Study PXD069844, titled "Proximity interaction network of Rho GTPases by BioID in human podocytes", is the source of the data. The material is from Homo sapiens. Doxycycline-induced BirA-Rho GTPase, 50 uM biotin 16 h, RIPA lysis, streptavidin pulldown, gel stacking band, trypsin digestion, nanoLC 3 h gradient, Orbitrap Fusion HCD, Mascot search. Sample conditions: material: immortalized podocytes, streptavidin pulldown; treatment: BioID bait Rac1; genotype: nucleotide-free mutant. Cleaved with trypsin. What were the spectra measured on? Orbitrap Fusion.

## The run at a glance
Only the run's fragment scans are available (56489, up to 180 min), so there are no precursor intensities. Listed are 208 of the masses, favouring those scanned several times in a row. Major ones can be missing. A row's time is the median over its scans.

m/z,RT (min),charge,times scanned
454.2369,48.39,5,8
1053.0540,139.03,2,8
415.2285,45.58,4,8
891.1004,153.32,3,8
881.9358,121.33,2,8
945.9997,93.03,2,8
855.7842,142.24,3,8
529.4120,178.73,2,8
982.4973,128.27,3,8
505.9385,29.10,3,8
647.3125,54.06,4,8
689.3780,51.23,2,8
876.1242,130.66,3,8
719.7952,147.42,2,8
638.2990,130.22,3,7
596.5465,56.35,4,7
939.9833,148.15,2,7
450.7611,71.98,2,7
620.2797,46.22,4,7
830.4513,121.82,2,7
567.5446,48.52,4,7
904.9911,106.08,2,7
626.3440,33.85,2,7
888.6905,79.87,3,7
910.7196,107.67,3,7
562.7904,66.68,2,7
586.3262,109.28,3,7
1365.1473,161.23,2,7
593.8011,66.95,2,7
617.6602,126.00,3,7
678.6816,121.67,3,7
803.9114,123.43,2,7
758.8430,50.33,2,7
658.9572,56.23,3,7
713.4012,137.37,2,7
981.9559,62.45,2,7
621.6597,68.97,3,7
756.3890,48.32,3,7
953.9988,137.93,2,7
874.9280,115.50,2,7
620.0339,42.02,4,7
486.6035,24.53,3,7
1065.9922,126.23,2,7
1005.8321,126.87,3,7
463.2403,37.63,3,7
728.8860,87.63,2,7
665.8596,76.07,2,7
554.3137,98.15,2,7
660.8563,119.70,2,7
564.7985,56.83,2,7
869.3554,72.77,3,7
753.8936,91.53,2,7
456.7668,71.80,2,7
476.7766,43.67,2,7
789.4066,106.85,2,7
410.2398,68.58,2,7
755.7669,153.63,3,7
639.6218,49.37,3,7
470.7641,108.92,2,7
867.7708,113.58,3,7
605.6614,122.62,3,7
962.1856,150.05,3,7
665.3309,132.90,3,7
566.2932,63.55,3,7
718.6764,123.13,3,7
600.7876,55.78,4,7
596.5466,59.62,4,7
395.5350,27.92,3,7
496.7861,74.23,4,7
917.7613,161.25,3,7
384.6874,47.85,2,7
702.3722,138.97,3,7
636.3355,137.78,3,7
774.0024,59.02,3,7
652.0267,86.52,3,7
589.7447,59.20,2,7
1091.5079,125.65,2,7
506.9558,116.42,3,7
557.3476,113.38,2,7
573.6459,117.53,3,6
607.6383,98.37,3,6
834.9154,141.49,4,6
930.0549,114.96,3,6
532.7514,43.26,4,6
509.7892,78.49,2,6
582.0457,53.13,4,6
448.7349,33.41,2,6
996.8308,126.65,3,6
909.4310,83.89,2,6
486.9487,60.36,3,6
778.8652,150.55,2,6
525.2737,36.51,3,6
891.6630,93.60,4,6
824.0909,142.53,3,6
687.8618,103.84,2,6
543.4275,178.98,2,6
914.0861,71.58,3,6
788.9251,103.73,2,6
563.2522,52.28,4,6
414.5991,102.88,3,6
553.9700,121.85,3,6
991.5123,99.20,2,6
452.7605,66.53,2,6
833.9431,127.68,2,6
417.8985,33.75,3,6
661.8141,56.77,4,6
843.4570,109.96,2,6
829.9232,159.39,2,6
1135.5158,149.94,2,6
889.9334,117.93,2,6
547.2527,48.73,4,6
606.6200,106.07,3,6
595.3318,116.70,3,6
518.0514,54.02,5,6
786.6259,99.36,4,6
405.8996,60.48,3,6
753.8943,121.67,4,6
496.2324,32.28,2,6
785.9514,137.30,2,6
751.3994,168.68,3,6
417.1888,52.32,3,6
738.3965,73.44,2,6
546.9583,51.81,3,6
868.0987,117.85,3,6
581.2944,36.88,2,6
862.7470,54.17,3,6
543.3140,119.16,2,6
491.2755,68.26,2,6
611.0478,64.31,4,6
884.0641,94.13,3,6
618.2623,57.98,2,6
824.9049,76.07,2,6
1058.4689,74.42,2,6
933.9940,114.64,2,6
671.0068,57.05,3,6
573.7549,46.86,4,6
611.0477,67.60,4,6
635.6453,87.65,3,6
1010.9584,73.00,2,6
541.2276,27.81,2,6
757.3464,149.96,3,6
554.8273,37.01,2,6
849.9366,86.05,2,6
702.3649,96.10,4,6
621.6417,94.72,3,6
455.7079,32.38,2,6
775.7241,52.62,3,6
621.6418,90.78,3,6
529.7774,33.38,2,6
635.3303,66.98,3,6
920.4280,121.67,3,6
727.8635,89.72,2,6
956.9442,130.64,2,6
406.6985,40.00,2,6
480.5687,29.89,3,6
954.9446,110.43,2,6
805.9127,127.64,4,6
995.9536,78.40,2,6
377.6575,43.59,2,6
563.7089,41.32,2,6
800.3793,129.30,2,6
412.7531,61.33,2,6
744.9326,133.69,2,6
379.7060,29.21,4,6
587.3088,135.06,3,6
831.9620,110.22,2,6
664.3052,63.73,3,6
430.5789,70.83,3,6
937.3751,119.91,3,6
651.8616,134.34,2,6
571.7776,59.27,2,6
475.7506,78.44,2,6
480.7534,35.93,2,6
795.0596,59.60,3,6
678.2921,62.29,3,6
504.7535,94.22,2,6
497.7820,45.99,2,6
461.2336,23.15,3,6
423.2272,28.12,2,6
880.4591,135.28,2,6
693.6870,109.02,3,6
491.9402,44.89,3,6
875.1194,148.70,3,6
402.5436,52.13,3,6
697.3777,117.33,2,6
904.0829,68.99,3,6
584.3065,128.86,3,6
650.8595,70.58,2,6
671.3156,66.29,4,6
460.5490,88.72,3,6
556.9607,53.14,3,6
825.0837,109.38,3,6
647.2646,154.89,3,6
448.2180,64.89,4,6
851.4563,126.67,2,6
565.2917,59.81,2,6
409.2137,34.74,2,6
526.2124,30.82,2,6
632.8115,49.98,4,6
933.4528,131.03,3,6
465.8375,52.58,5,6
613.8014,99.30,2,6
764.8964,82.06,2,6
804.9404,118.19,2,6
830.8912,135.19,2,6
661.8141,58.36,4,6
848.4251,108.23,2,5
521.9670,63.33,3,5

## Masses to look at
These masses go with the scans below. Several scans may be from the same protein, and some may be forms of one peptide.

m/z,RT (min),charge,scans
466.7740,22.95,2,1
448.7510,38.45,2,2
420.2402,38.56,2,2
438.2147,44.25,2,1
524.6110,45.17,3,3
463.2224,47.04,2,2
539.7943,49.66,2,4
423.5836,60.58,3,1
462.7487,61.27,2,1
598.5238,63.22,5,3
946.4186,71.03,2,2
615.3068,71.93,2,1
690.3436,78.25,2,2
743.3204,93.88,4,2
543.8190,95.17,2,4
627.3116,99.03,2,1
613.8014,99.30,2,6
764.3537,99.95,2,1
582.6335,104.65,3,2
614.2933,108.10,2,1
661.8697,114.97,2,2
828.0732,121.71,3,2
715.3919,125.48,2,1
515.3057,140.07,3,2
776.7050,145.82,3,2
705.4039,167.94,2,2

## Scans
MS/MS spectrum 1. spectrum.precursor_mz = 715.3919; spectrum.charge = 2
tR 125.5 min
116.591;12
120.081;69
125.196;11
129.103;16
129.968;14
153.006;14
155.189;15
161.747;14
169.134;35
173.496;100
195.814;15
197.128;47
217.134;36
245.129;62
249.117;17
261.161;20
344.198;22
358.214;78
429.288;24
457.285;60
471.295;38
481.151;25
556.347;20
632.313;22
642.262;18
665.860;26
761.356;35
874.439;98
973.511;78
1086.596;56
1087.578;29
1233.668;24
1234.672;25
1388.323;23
Annotation: Imm-F at 120.08; y1-H2O at 129.10; a2 at 169.13; b2 at 197.13; int PF-CO at 217.13; int PF at 245.13; int FL at 261.16; b3 at 344.20; int PFL at 358.21; a4 at 429.29; b4 at 457.29; y4 at 471.30; b5 at 556.35; y5 at 632.31; y11(2+) at 665.86; y6 at 761.36; y7 at 874.44; y8 at 973.51; y9 at 1086.60; y10 at 1233.67; y10 iso1 at 1234.67
Potential peptides:
1) VPFLVLEC[Carboxymethyl]PNLK (prob. 99%)

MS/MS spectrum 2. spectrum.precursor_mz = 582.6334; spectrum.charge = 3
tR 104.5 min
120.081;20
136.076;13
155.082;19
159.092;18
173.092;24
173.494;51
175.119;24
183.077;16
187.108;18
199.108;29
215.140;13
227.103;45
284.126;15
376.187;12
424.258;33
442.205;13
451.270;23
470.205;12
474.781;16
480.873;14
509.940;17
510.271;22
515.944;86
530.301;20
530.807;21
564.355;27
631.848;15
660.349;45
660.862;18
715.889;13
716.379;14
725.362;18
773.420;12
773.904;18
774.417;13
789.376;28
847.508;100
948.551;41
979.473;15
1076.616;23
Annotation: Imm-Y at 136.08; Imm-W at 159.09; a2 at 173.09; y1 at 175.12; b2-H2O at 183.08; int TP at 199.11; int PE at 227.10; int PEG at 284.13; y6(2+) at 424.26; y3 at 451.27; int PEGW at 470.21; y7(2+) at 474.78; y12(3+) at 515.94; y8-NH3(2+) at 530.30; y8-NH3(2+) iso1 at 530.81; y4 at 564.36; y9(2+) at 631.85; y11-H2O(2+) at 715.89; y11-NH3(2+) at 716.38; y12(2+) at 773.42; y6 at 847.51; y7 at 948.55; y8 at 1076.62
Potential peptides:
1) EAPEGWQTPK[Carboxymethyl]IYLR (prob. 75%)

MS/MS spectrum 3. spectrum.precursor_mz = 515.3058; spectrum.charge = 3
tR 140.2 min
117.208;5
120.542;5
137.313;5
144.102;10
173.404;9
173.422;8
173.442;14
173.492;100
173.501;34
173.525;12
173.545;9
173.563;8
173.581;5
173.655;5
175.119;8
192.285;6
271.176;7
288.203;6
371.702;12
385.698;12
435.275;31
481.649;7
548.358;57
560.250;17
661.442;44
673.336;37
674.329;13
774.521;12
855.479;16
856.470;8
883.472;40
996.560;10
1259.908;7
Annotation: y1 at 175.12; y2-NH3 at 271.18; y2 at 288.20; b6(2+) at 385.70; y3 at 435.28; y4 at 548.36; b4 at 560.25; y5 at 661.44; b5 at 673.34; y6 at 774.52; a7 at 855.48; b7 at 883.47; b8 at 996.56
Potential peptides:
1) LREC[Carboxymethyl]LPLIIFLR (prob. 99%)

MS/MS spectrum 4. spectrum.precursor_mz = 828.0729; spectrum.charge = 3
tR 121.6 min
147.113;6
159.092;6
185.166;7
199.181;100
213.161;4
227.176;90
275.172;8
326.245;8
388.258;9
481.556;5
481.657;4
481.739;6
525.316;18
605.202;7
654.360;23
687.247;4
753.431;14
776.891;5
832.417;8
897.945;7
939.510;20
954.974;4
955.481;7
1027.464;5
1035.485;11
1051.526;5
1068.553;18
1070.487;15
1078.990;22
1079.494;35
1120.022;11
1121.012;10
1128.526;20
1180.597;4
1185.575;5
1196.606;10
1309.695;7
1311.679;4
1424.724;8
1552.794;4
Annotation: y1 at 147.11; Imm-W at 159.09; int LV-CO at 185.17; a2 at 199.18; int LV at 213.16; b2 at 227.18; y2 at 275.17; b3 at 326.25; y3 at 388.26; y4 at 525.32; y5 at 654.36; y6 at 753.43; y12(2+) at 776.89; y13-NH3(2+) at 832.42; y14(2+) at 897.95; y7 at 939.51; y15(2+) at 954.97; y15(2+) iso1 at 955.48; y16(2+) at 1035.49; y8-NH3 at 1051.53; y8 at 1068.55; y17-NH3(2+) at 1070.49; y17(2+) at 1078.99; y17(2+) iso1 at 1079.49; y18-NH3(2+) at 1120.02; y18(2+) at 1128.53; y9 at 1196.61; y10 at 1309.70; y11 at 1424.72; y12 at 1552.79
Potential peptides:
1) ILVSC[Carboxymethyl]NNQQDLQEWVEHLQK (prob. 99%)

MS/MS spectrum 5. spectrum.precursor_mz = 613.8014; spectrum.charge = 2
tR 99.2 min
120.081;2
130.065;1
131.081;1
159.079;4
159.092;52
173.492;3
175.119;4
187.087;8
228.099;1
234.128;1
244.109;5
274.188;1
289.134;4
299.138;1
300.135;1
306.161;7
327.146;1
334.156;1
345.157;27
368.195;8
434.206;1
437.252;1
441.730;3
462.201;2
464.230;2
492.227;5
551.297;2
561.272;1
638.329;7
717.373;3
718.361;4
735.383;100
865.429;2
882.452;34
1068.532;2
Annotation: Imm-F at 120.08; a2 at 131.08; b2 at 159.08; Imm-W at 159.09; y1 at 175.12; int GW at 244.11; y2 at 274.19; int PSN at 299.14; int WF-CO at 306.16; b3-H2O at 327.15; int WF at 334.16; b3 at 345.16; y6(2+) at 368.20; y3 at 437.25; y7(2+) at 441.73; int PSNY at 462.20; a4 at 464.23; b4 at 492.23; y4 at 551.30; int PSNYV at 561.27; y5 at 638.33; y6-H2O at 717.37; y6-NH3 at 718.36; y6 at 735.38; y7-NH3 at 865.43; y7 at 882.45; y8 at 1068.53
Potential peptides:
1) TGWFPSNYVR (prob. 99%)

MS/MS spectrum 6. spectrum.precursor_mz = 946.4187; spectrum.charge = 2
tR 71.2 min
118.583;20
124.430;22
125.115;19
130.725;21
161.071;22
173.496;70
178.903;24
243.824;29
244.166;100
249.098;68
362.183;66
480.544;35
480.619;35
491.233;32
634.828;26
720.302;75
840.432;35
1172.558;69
Annotation: y2 at 244.17; b2 at 249.10; b3 at 362.18; b4 at 491.23; b6 at 720.30; y11 at 1172.56
Potential peptides:
1) [Gln->pyro-Glu]-QHLENDPGSNEDTDIPK (prob. 90%)

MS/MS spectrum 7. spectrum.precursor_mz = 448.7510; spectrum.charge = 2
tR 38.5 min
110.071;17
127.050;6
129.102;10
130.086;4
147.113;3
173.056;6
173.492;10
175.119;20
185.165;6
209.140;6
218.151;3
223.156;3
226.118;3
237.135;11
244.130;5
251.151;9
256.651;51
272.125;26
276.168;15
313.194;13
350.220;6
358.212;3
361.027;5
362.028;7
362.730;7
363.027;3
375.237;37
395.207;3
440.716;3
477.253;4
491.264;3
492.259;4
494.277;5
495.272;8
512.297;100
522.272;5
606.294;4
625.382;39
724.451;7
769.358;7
Annotation: Imm-H at 110.07; b2 at 173.06; y1 at 175.12; int HV-CO at 209.14; int IH-CO at 223.16; int HV at 237.14; a3 at 244.13; int IH at 251.15; y4(2+) at 256.65; b3 at 272.13; y2 at 276.17; y5(2+) at 313.19; int VIH at 350.22; y3-NH3 at 358.21; y6(2+) at 362.73; y3 at 375.24; a5 at 494.28; y4-NH3 at 495.27; y4 at 512.30; b5 at 522.27; y5 at 625.38; y6 at 724.45
Potential peptides:
1) GDVIHVTR (prob. 99%)

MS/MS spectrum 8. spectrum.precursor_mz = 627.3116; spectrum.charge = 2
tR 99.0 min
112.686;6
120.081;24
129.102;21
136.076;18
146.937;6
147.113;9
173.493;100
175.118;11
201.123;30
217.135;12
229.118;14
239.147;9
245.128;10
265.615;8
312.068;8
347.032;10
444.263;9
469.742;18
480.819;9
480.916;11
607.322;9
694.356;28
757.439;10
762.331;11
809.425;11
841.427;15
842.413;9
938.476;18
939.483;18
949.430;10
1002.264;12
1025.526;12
Annotation: Imm-F at 120.08; Imm-Y at 136.08; y1 at 175.12; a2 at 201.12; b2 at 229.12; y4 at 444.26; y8(2+) at 469.74; y5 at 607.32; y6 at 694.36; y7 at 841.43; y8 at 938.48; y8 iso1 at 939.48
Potential peptides:
1) DISPFSYTAPR (prob. 99%)

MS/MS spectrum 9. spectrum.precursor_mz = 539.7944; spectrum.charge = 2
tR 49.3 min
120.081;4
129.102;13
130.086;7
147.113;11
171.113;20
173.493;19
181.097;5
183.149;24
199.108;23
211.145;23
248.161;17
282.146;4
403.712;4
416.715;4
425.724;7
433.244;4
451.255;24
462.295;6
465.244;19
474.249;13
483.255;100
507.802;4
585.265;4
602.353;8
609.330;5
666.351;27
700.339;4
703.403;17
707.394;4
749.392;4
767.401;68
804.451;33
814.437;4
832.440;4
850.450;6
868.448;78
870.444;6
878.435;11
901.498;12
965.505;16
Annotation: y1-H2O at 129.10; y1-NH3 at 130.09; y1 at 147.11; int PT-CO at 171.11; int PT-H2O at 181.10; a2 at 183.15; int PT at 199.11; b2 at 211.15; y2 at 248.16; y8-H2O(2+) at 425.72; y9-CH4SO(2+) at 451.26; y4 at 462.30; y9-H2O(2+) at 474.25; y9(2+) at 483.26; y6-CH4SO at 602.35; y5 at 609.33; y6 at 666.35; b7-H2O at 700.34; y7-CH4SO at 703.40; y7-H2O at 749.39; y7 at 767.40; y8-CH4SO at 804.45; y8 at 868.45; y9-CH4SO at 901.50; y9 at 965.51
Potential peptides:
1) LPTTGM[Oxidation]TITK (prob. 99%)

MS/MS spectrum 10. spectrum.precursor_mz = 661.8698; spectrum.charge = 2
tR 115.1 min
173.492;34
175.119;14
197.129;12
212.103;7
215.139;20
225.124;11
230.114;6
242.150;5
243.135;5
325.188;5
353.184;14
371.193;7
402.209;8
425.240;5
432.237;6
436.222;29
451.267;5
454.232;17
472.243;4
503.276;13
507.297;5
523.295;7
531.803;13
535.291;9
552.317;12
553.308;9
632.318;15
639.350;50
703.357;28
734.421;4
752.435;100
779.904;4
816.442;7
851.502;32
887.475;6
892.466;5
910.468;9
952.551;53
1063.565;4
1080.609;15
Annotation: y1 at 175.12; int QT-H2O at 212.10; a2 at 215.14; b2-H2O at 225.12; int QT at 230.11; int LQ at 242.15; b2 at 243.14; b3-H2O at 353.18; b3 at 371.19; y3 at 451.27; b4-H2O at 454.23; b4 at 472.24; y9-H2O(2+) at 531.80; y4-NH3 at 535.29; y4 at 552.32; y5 at 639.35; y6-H2O at 734.42; y6 at 752.44; y7 at 851.50; y8 at 952.55; y9 at 1080.61
Potential peptides:
1) ELQTVLSTYLR (prob. 99%)

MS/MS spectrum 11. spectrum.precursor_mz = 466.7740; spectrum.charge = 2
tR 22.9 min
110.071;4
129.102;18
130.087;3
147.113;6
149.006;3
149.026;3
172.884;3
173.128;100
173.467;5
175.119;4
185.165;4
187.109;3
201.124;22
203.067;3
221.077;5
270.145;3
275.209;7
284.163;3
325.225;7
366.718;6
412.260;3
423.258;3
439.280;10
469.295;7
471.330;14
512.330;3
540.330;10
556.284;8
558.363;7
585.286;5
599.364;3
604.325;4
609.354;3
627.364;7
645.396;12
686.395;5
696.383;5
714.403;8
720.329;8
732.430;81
Annotation: y1-H2O at 129.10; y1-NH3 at 130.09; y1 at 147.11; a2 at 173.13; b2 at 201.12; b3-H2O at 270.15; y2 at 275.21; int SPV at 284.16; int PVK at 325.23; y7(2+) at 366.72; int SPVK at 412.26; y8(2+) at 423.26; y4 at 471.33; y5 at 558.36; y6 at 645.40; y7 at 732.43
Potential peptides:
1) SLSSSPVKK (prob. 99%)

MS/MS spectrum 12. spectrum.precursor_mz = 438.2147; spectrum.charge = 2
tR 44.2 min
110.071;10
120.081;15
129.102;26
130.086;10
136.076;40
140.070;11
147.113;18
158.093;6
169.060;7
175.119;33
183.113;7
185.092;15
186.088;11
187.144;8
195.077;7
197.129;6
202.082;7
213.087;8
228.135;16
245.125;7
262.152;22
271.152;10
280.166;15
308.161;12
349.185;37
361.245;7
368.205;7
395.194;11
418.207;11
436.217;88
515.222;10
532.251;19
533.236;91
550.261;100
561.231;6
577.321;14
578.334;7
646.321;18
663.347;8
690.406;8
Annotation: y1-NH3 at 158.09; y1 at 175.12; a2 at 185.09; b2-H2O at 195.08; int NS at 202.08; b2 at 213.09; int LN at 228.14; y2-NH3 at 245.13; y2 at 262.15; b3-H2O at 308.16; y3 at 349.19; y4-H2O at 418.21; y4 at 436.22; y5-H2O at 532.25; y5-NH3 at 533.24; y5 at 550.26; y6-NH3 at 646.32; y6 at 663.35
Potential peptides:
1) [Gln->pyro-Glu]-QTLNSSSR (prob. 99%)

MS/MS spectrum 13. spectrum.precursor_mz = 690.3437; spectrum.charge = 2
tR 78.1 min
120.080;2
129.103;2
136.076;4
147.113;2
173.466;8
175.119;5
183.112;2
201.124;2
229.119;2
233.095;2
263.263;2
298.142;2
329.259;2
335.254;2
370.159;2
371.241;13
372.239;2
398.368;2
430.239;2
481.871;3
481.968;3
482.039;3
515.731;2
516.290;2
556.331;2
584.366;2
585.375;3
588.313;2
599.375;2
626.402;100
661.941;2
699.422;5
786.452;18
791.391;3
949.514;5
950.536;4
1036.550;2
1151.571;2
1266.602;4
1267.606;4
Annotation: Imm-F at 120.08; y1 at 175.12; a2 at 201.12; b2 at 229.12; y8 at 949.51; y9 at 1036.55; y10 at 1151.57; y11 at 1266.60; y11 iso1 at 1267.61
Potential peptides:
1) LDDSKPSLFSDR (prob. 90%)

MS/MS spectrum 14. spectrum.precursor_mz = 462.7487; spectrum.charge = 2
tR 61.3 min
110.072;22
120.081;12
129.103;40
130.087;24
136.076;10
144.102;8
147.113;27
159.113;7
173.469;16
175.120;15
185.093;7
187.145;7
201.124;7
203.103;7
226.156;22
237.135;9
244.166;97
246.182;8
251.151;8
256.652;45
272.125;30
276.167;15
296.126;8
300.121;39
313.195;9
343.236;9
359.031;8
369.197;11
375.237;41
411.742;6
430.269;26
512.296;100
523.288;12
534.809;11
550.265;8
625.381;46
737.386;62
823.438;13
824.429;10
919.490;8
Against scan 7, this peptide measures about 28.00 Da heavier. Recurring here: scan 7's y1, y2, y3, y4, y4(2+), y5 and y5(2+). Moved by the same mass: that scan's b3 to 300.12, b5 to 550.27.
Annotation: Imm-H at 110.07; y1 at 175.12; int VT at 201.12; int HV at 237.14; int IH at 251.15; y4(2+) at 256.65; a3 at 272.13; y2 at 276.17; b3 at 300.12; y5(2+) at 313.20; y3 at 375.24; y4 at 512.30; b5 at 550.27; y5 at 625.38
Potential peptides:
1) [Formyl]-GDVIHVTR (prob. 85%)

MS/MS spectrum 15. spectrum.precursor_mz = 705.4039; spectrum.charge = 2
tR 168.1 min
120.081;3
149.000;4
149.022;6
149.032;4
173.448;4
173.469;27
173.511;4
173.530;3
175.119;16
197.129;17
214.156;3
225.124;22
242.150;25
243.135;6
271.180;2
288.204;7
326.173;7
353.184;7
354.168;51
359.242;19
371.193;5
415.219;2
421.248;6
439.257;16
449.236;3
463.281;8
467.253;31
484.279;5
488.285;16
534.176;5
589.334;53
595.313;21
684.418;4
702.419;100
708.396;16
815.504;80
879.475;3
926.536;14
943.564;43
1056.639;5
Annotation: y1 at 175.12; int LQ-CO at 214.16; b2-H2O at 225.12; int LQ at 242.15; b2 at 243.14; y2-NH3 at 271.18; y2 at 288.20; a3 at 326.17; int E[Dehydrated]LQ at 353.18; b3 at 354.17; y3 at 359.24; int LTEA at 415.22; a4 at 439.26; y8-H2O(2+) at 463.28; b4 at 467.25; y4 at 488.29; y5 at 589.33; b5 at 595.31; y6 at 702.42; b6 at 708.40; y7 at 815.50; y8-NH3 at 926.54; y8 at 943.56; y9 at 1056.64
Potential peptides:
1) ELE[Dehydrated]LQILTEAIR (prob. 85%)

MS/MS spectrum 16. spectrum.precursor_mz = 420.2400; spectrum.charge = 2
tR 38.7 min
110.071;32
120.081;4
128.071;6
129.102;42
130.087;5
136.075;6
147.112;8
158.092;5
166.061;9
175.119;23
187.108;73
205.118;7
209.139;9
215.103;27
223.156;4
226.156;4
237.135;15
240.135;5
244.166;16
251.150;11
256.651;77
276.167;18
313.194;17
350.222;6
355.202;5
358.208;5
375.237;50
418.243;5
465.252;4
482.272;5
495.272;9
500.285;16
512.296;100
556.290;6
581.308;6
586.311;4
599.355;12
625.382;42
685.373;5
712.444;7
Relative to scan 7, the neutral mass is about 57.02 Da lighter. The peaks in common include that scan's y1, y2, y3, y4, y4(2+), y5 and y5(2+). Moved by the same mass: that scan's b3 to 215.10 (b2 here), b5 to 465.25 (b4 here).
Annotation: Imm-H at 110.07; y1-NH3 at 158.09; y1 at 175.12; a2 at 187.11; int HV-CO at 209.14; b2 at 215.10; int IH-CO at 223.16; int HV at 237.14; int IH at 251.15; y4(2+) at 256.65; y2 at 276.17; y5(2+) at 313.19; int VIH at 350.22; y3-NH3 at 358.21; y3 at 375.24; b4 at 465.25; y4-NH3 at 495.27; y4 at 512.30; y5 at 625.38
Potential peptides:
1) DVIHVTR (prob. 99%)

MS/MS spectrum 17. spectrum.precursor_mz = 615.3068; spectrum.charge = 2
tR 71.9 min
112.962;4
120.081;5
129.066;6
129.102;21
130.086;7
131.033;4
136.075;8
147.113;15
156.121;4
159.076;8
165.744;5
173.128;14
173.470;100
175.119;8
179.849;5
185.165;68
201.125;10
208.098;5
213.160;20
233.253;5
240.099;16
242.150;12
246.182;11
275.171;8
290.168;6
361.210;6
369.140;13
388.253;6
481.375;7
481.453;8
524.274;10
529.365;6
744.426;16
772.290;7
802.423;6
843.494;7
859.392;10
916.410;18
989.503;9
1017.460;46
Annotation: y1-H2O at 129.10; y1-NH3 at 130.09; Imm-Y at 136.08; y1 at 147.11; a2 at 185.17; b2 at 213.16; y2 at 246.18; y3 at 361.21; y4 at 524.27; y7 at 859.39; y8 at 916.41; y9 at 1017.46
Potential peptides:
1) LVTGGYDYDVK (prob. 99%)

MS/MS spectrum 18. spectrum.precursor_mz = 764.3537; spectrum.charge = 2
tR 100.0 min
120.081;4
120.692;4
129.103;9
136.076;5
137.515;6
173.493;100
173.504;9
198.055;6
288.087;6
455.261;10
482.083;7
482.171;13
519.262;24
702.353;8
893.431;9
Annotation: Imm-F at 120.08; a2 at 129.10; y4-CH4SO at 455.26; y4 at 519.26; y7 at 893.43
Potential peptides:
1) VGGC[Carboxymethyl]FLNLM[Oxidation]PQM[Oxidation]K (prob. 60%)

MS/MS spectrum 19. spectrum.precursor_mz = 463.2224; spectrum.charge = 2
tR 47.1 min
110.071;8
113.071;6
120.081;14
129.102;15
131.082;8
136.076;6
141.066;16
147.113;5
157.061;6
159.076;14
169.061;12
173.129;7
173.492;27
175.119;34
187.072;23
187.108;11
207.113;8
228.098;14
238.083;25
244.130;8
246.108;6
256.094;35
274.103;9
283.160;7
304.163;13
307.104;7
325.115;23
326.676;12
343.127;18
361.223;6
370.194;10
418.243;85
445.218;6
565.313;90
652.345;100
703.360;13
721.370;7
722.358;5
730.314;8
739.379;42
Annotation: a2 at 131.08; Imm-Y at 136.08; b2-H2O at 141.07; b2 at 159.08; y1 at 175.12; int AD at 187.07; int SV at 187.11; a3 at 246.11; b3-H2O at 256.09; b3 at 274.10; y4(2+) at 283.16; y5(2+) at 326.68; b4-H2O at 343.13; y4 at 565.31; y5 at 652.35
Potential peptides:
1) SADSVQYR (prob. 85%)

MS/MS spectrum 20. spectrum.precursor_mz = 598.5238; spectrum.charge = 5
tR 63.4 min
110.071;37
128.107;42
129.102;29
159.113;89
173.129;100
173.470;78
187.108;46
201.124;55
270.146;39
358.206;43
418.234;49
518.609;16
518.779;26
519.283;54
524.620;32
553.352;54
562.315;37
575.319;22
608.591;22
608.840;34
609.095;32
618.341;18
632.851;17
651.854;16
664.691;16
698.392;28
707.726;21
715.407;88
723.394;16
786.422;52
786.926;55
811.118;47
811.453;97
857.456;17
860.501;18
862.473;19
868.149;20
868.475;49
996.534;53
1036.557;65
Annotation: Imm-H at 110.07; y1-H2O at 129.10; int SV-CO at 159.11; a2 at 173.13; int SV at 187.11; b2 at 201.12; b3-H2O at 270.15; y7(2+) at 358.21; y4 at 418.23; y10(2+) at 518.78; y5 at 519.28; y15(3+) at 524.62; y11(2+) at 575.32; y19(3+) at 664.69; y7-NH3 at 698.39; y7 at 715.41; y15(2+) at 786.42; y15(2+) iso1 at 786.93; y23(3+) at 811.12; y23(3+) iso1 at 811.45; y25(3+) at 868.15; y19(2+) at 996.53; y10 at 1036.56
Potential peptides:
1) VTSVGNPTIKPHSVPSHTLPSHPVTPSSK (prob. 90%)

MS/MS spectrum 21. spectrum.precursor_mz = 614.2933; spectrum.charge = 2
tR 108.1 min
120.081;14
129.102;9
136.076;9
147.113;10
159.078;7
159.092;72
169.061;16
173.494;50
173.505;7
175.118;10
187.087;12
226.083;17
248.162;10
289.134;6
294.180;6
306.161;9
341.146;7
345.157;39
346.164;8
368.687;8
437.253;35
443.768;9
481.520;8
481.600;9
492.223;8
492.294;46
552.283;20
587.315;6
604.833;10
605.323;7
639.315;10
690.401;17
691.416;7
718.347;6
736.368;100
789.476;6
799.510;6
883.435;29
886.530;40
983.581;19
Relative to scan 5, this peptide measures about 0.98 Da heavier. Recurring here: that scan's b2, b3, b4, y1 and y3. Moved by the same mass, divided by the ion's charge: scan 5's y4 to 552.28, y5 to 639.32, y6 to 736.37, y6(2+) to 368.69, y7 to 883.44.
Annotation: Imm-F at 120.08; Imm-Y at 136.08; b2 at 159.08; Imm-W at 159.09; y1 at 175.12; b3 at 345.16; y6(2+) at 368.69; y3 at 437.25; b4 at 492.22; y4 at 552.28; y5 at 639.32; y6-H2O at 718.35; y6 at 736.37; y7 at 883.44
Potential peptides:
1) TGWFPSN[Deamidated]YVR (prob. 99%)

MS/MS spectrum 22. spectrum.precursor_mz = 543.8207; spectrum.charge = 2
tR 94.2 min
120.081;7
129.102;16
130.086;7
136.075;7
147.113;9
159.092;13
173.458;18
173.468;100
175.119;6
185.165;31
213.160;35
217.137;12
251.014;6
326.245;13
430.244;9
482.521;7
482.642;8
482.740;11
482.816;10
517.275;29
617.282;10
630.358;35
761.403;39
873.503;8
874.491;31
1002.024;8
Annotation: y1 at 175.12; a2 at 185.17; b2 at 213.16; b3 at 326.25; y4 at 430.24; y5 at 517.28; y6 at 630.36; y7 at 761.40; y8 at 874.49
Potential peptides:
1) VLLMLSASPR (prob. 80%)
2) VLIMLSASPR (prob. 15%)

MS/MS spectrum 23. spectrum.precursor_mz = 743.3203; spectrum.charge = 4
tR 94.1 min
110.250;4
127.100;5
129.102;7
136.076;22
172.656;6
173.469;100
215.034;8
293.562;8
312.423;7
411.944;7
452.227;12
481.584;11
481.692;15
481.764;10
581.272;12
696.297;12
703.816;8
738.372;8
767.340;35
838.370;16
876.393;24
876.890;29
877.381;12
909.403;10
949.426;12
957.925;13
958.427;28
Annotation: Imm-Y at 136.08; y3 at 452.23; y4 at 581.27; y5 at 696.30; b11(2+) at 703.82; y6 at 767.34; y7 at 838.37; b14(2+) at 876.39; b14(2+) iso1 at 876.89; y8 at 909.40; b15(2+) at 957.93; b15(2+) iso1 at 958.43
Potential peptides:
1) LDKELDDYREESEEYM[Oxidation]AAADEYNR (prob. 90%)

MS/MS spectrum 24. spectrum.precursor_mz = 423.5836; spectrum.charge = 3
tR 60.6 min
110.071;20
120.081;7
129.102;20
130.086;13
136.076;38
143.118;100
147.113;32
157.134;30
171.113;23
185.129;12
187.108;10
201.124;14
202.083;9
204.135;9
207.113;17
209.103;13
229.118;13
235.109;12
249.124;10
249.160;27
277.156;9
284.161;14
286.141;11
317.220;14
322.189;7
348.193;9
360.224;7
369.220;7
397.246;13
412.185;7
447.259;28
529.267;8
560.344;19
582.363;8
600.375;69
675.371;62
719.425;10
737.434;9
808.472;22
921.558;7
Annotation: Imm-H at 110.07; y1-H2O at 129.10; y1-NH3 at 130.09; Imm-Y at 136.08; y1 at 147.11; y6(2+) at 348.19; b6(2+) at 369.22; int LYLG at 447.26; b6-H2O at 719.43; b6 at 737.43
Potential peptides:
1) ILPHLYLGSQK (prob. 85%)

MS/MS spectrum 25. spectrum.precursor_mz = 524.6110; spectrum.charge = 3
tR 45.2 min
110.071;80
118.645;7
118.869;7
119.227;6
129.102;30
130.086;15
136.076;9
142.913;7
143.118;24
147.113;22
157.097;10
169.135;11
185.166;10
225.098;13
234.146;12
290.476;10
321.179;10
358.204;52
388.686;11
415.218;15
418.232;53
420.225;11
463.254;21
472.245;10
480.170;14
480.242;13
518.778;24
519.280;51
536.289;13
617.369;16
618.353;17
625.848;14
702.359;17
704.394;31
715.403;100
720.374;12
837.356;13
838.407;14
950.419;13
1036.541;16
Relative to scan 20, the neutral mass is about 1416.77 Da lighter. Recurring here: that scan's y4, y5, y7, y7(2+), y10 and y10(2+).
Annotation: Imm-H at 110.07; y1-H2O at 129.10; y1-NH3 at 130.09; y1 at 147.11; a2 at 157.10; int SH at 225.10; y2 at 234.15; y3 at 321.18; y7(2+) at 358.20; y4 at 418.23; y13(3+) at 463.25; y10(2+) at 518.78; y5 at 519.28; b5 at 536.29; y6 at 618.35; y12(2+) at 625.85; b7-H2O at 702.36; y7 at 715.40; b7 at 720.37; y10 at 1036.54
Potential peptides:
1) PSHTLPSHPVTPSSK (prob. 99%)

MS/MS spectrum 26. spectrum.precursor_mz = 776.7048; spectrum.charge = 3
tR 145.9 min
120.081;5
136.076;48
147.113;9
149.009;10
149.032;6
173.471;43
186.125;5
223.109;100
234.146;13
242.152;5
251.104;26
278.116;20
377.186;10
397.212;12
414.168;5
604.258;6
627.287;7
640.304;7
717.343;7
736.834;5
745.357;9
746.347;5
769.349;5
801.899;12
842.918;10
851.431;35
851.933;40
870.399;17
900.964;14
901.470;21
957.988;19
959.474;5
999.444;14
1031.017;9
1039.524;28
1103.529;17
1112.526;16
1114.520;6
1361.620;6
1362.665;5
Annotation: nothing assigned
Potential peptides: no peptide assigned

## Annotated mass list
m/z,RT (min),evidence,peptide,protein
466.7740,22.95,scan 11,SLSSSPVKK,CDC42EP4
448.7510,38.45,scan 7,GDVIHVTR,ARHGEF7
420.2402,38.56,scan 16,DVIHVTR,ARHGEF7
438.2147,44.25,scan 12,[Gln->pyro-Glu]-QTLNSSSR,a variant or close relative of ARHGEF7
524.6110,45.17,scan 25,PSHTLPSHPVTPSSK,ARHGEF7
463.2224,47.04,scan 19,SADSVQYR,NUP205
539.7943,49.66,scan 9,LPTTGM[Oxidation]TITK,ARHGEF7
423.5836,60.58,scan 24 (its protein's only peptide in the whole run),ILPHLYLGSQK,DUSP8 (rests on one peptide)
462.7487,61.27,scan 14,[Formyl]-GDVIHVTR,ARHGEF7
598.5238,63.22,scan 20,VTSVGNPTIKPHSVPSHTLPSHPVTPSSK,ARHGEF7
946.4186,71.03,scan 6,[Gln->pyro-Glu]-QHLENDPGSNEDTDIPK,TXNL1
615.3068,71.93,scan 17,LVTGGYDYDVK,WDR70
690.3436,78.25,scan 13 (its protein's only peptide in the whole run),LDDSKPSLFSDR,RUNX2 (rests on one peptide)
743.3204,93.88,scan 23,LDKELDDYREESEEYM[Oxidation]AAADEYNR,OCLN
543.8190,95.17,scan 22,VLLMLSASPR (I or L uncertain),ARHGEF7 (or a close relative)
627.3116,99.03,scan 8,DISPFSYTAPR,ITGB5
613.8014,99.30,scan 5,TGWFPSNYVR,ARHGEF7 (or a close relative)
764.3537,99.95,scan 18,VGGC[Carboxymethyl]FLNLM[Oxidation]PQM[Oxidation]K (uncertain),"ARHGEF7, if the peptide is right"
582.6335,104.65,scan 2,EAPEGWQTPK[Carboxymethyl]IYLR (uncertain),"AURKAIP1, if the peptide is right"
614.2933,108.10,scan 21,TGWFPSN[Deamidated]YVR,ARHGEF7 (or a close relative)
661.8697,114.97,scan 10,ELQTVLSTYLR,ARHGEF7
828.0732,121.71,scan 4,ILVSC[Carboxymethyl]NNQQDLQEWVEHLQK,ARHGEF7
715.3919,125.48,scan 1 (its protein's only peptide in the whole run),VPFLVLEC[Carboxymethyl]PNLK,OSTC (rests on one peptide)
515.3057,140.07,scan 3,LREC[Carboxymethyl]LPLIIFLR,RPS4X
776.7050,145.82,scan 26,no label,-
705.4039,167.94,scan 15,ELE[Dehydrated]LQILTEAIR,ARHGEF7

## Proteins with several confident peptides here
- Scans 4, 5, 7, 9, 10, 12, 14, 15, 16, 20, 21, 22 and 25: 11 peptides of Rho guanine nucleotide exchange factor 7 (ARHGEF7, Q14155) or of its close relatives. Scan 18 may belong here too.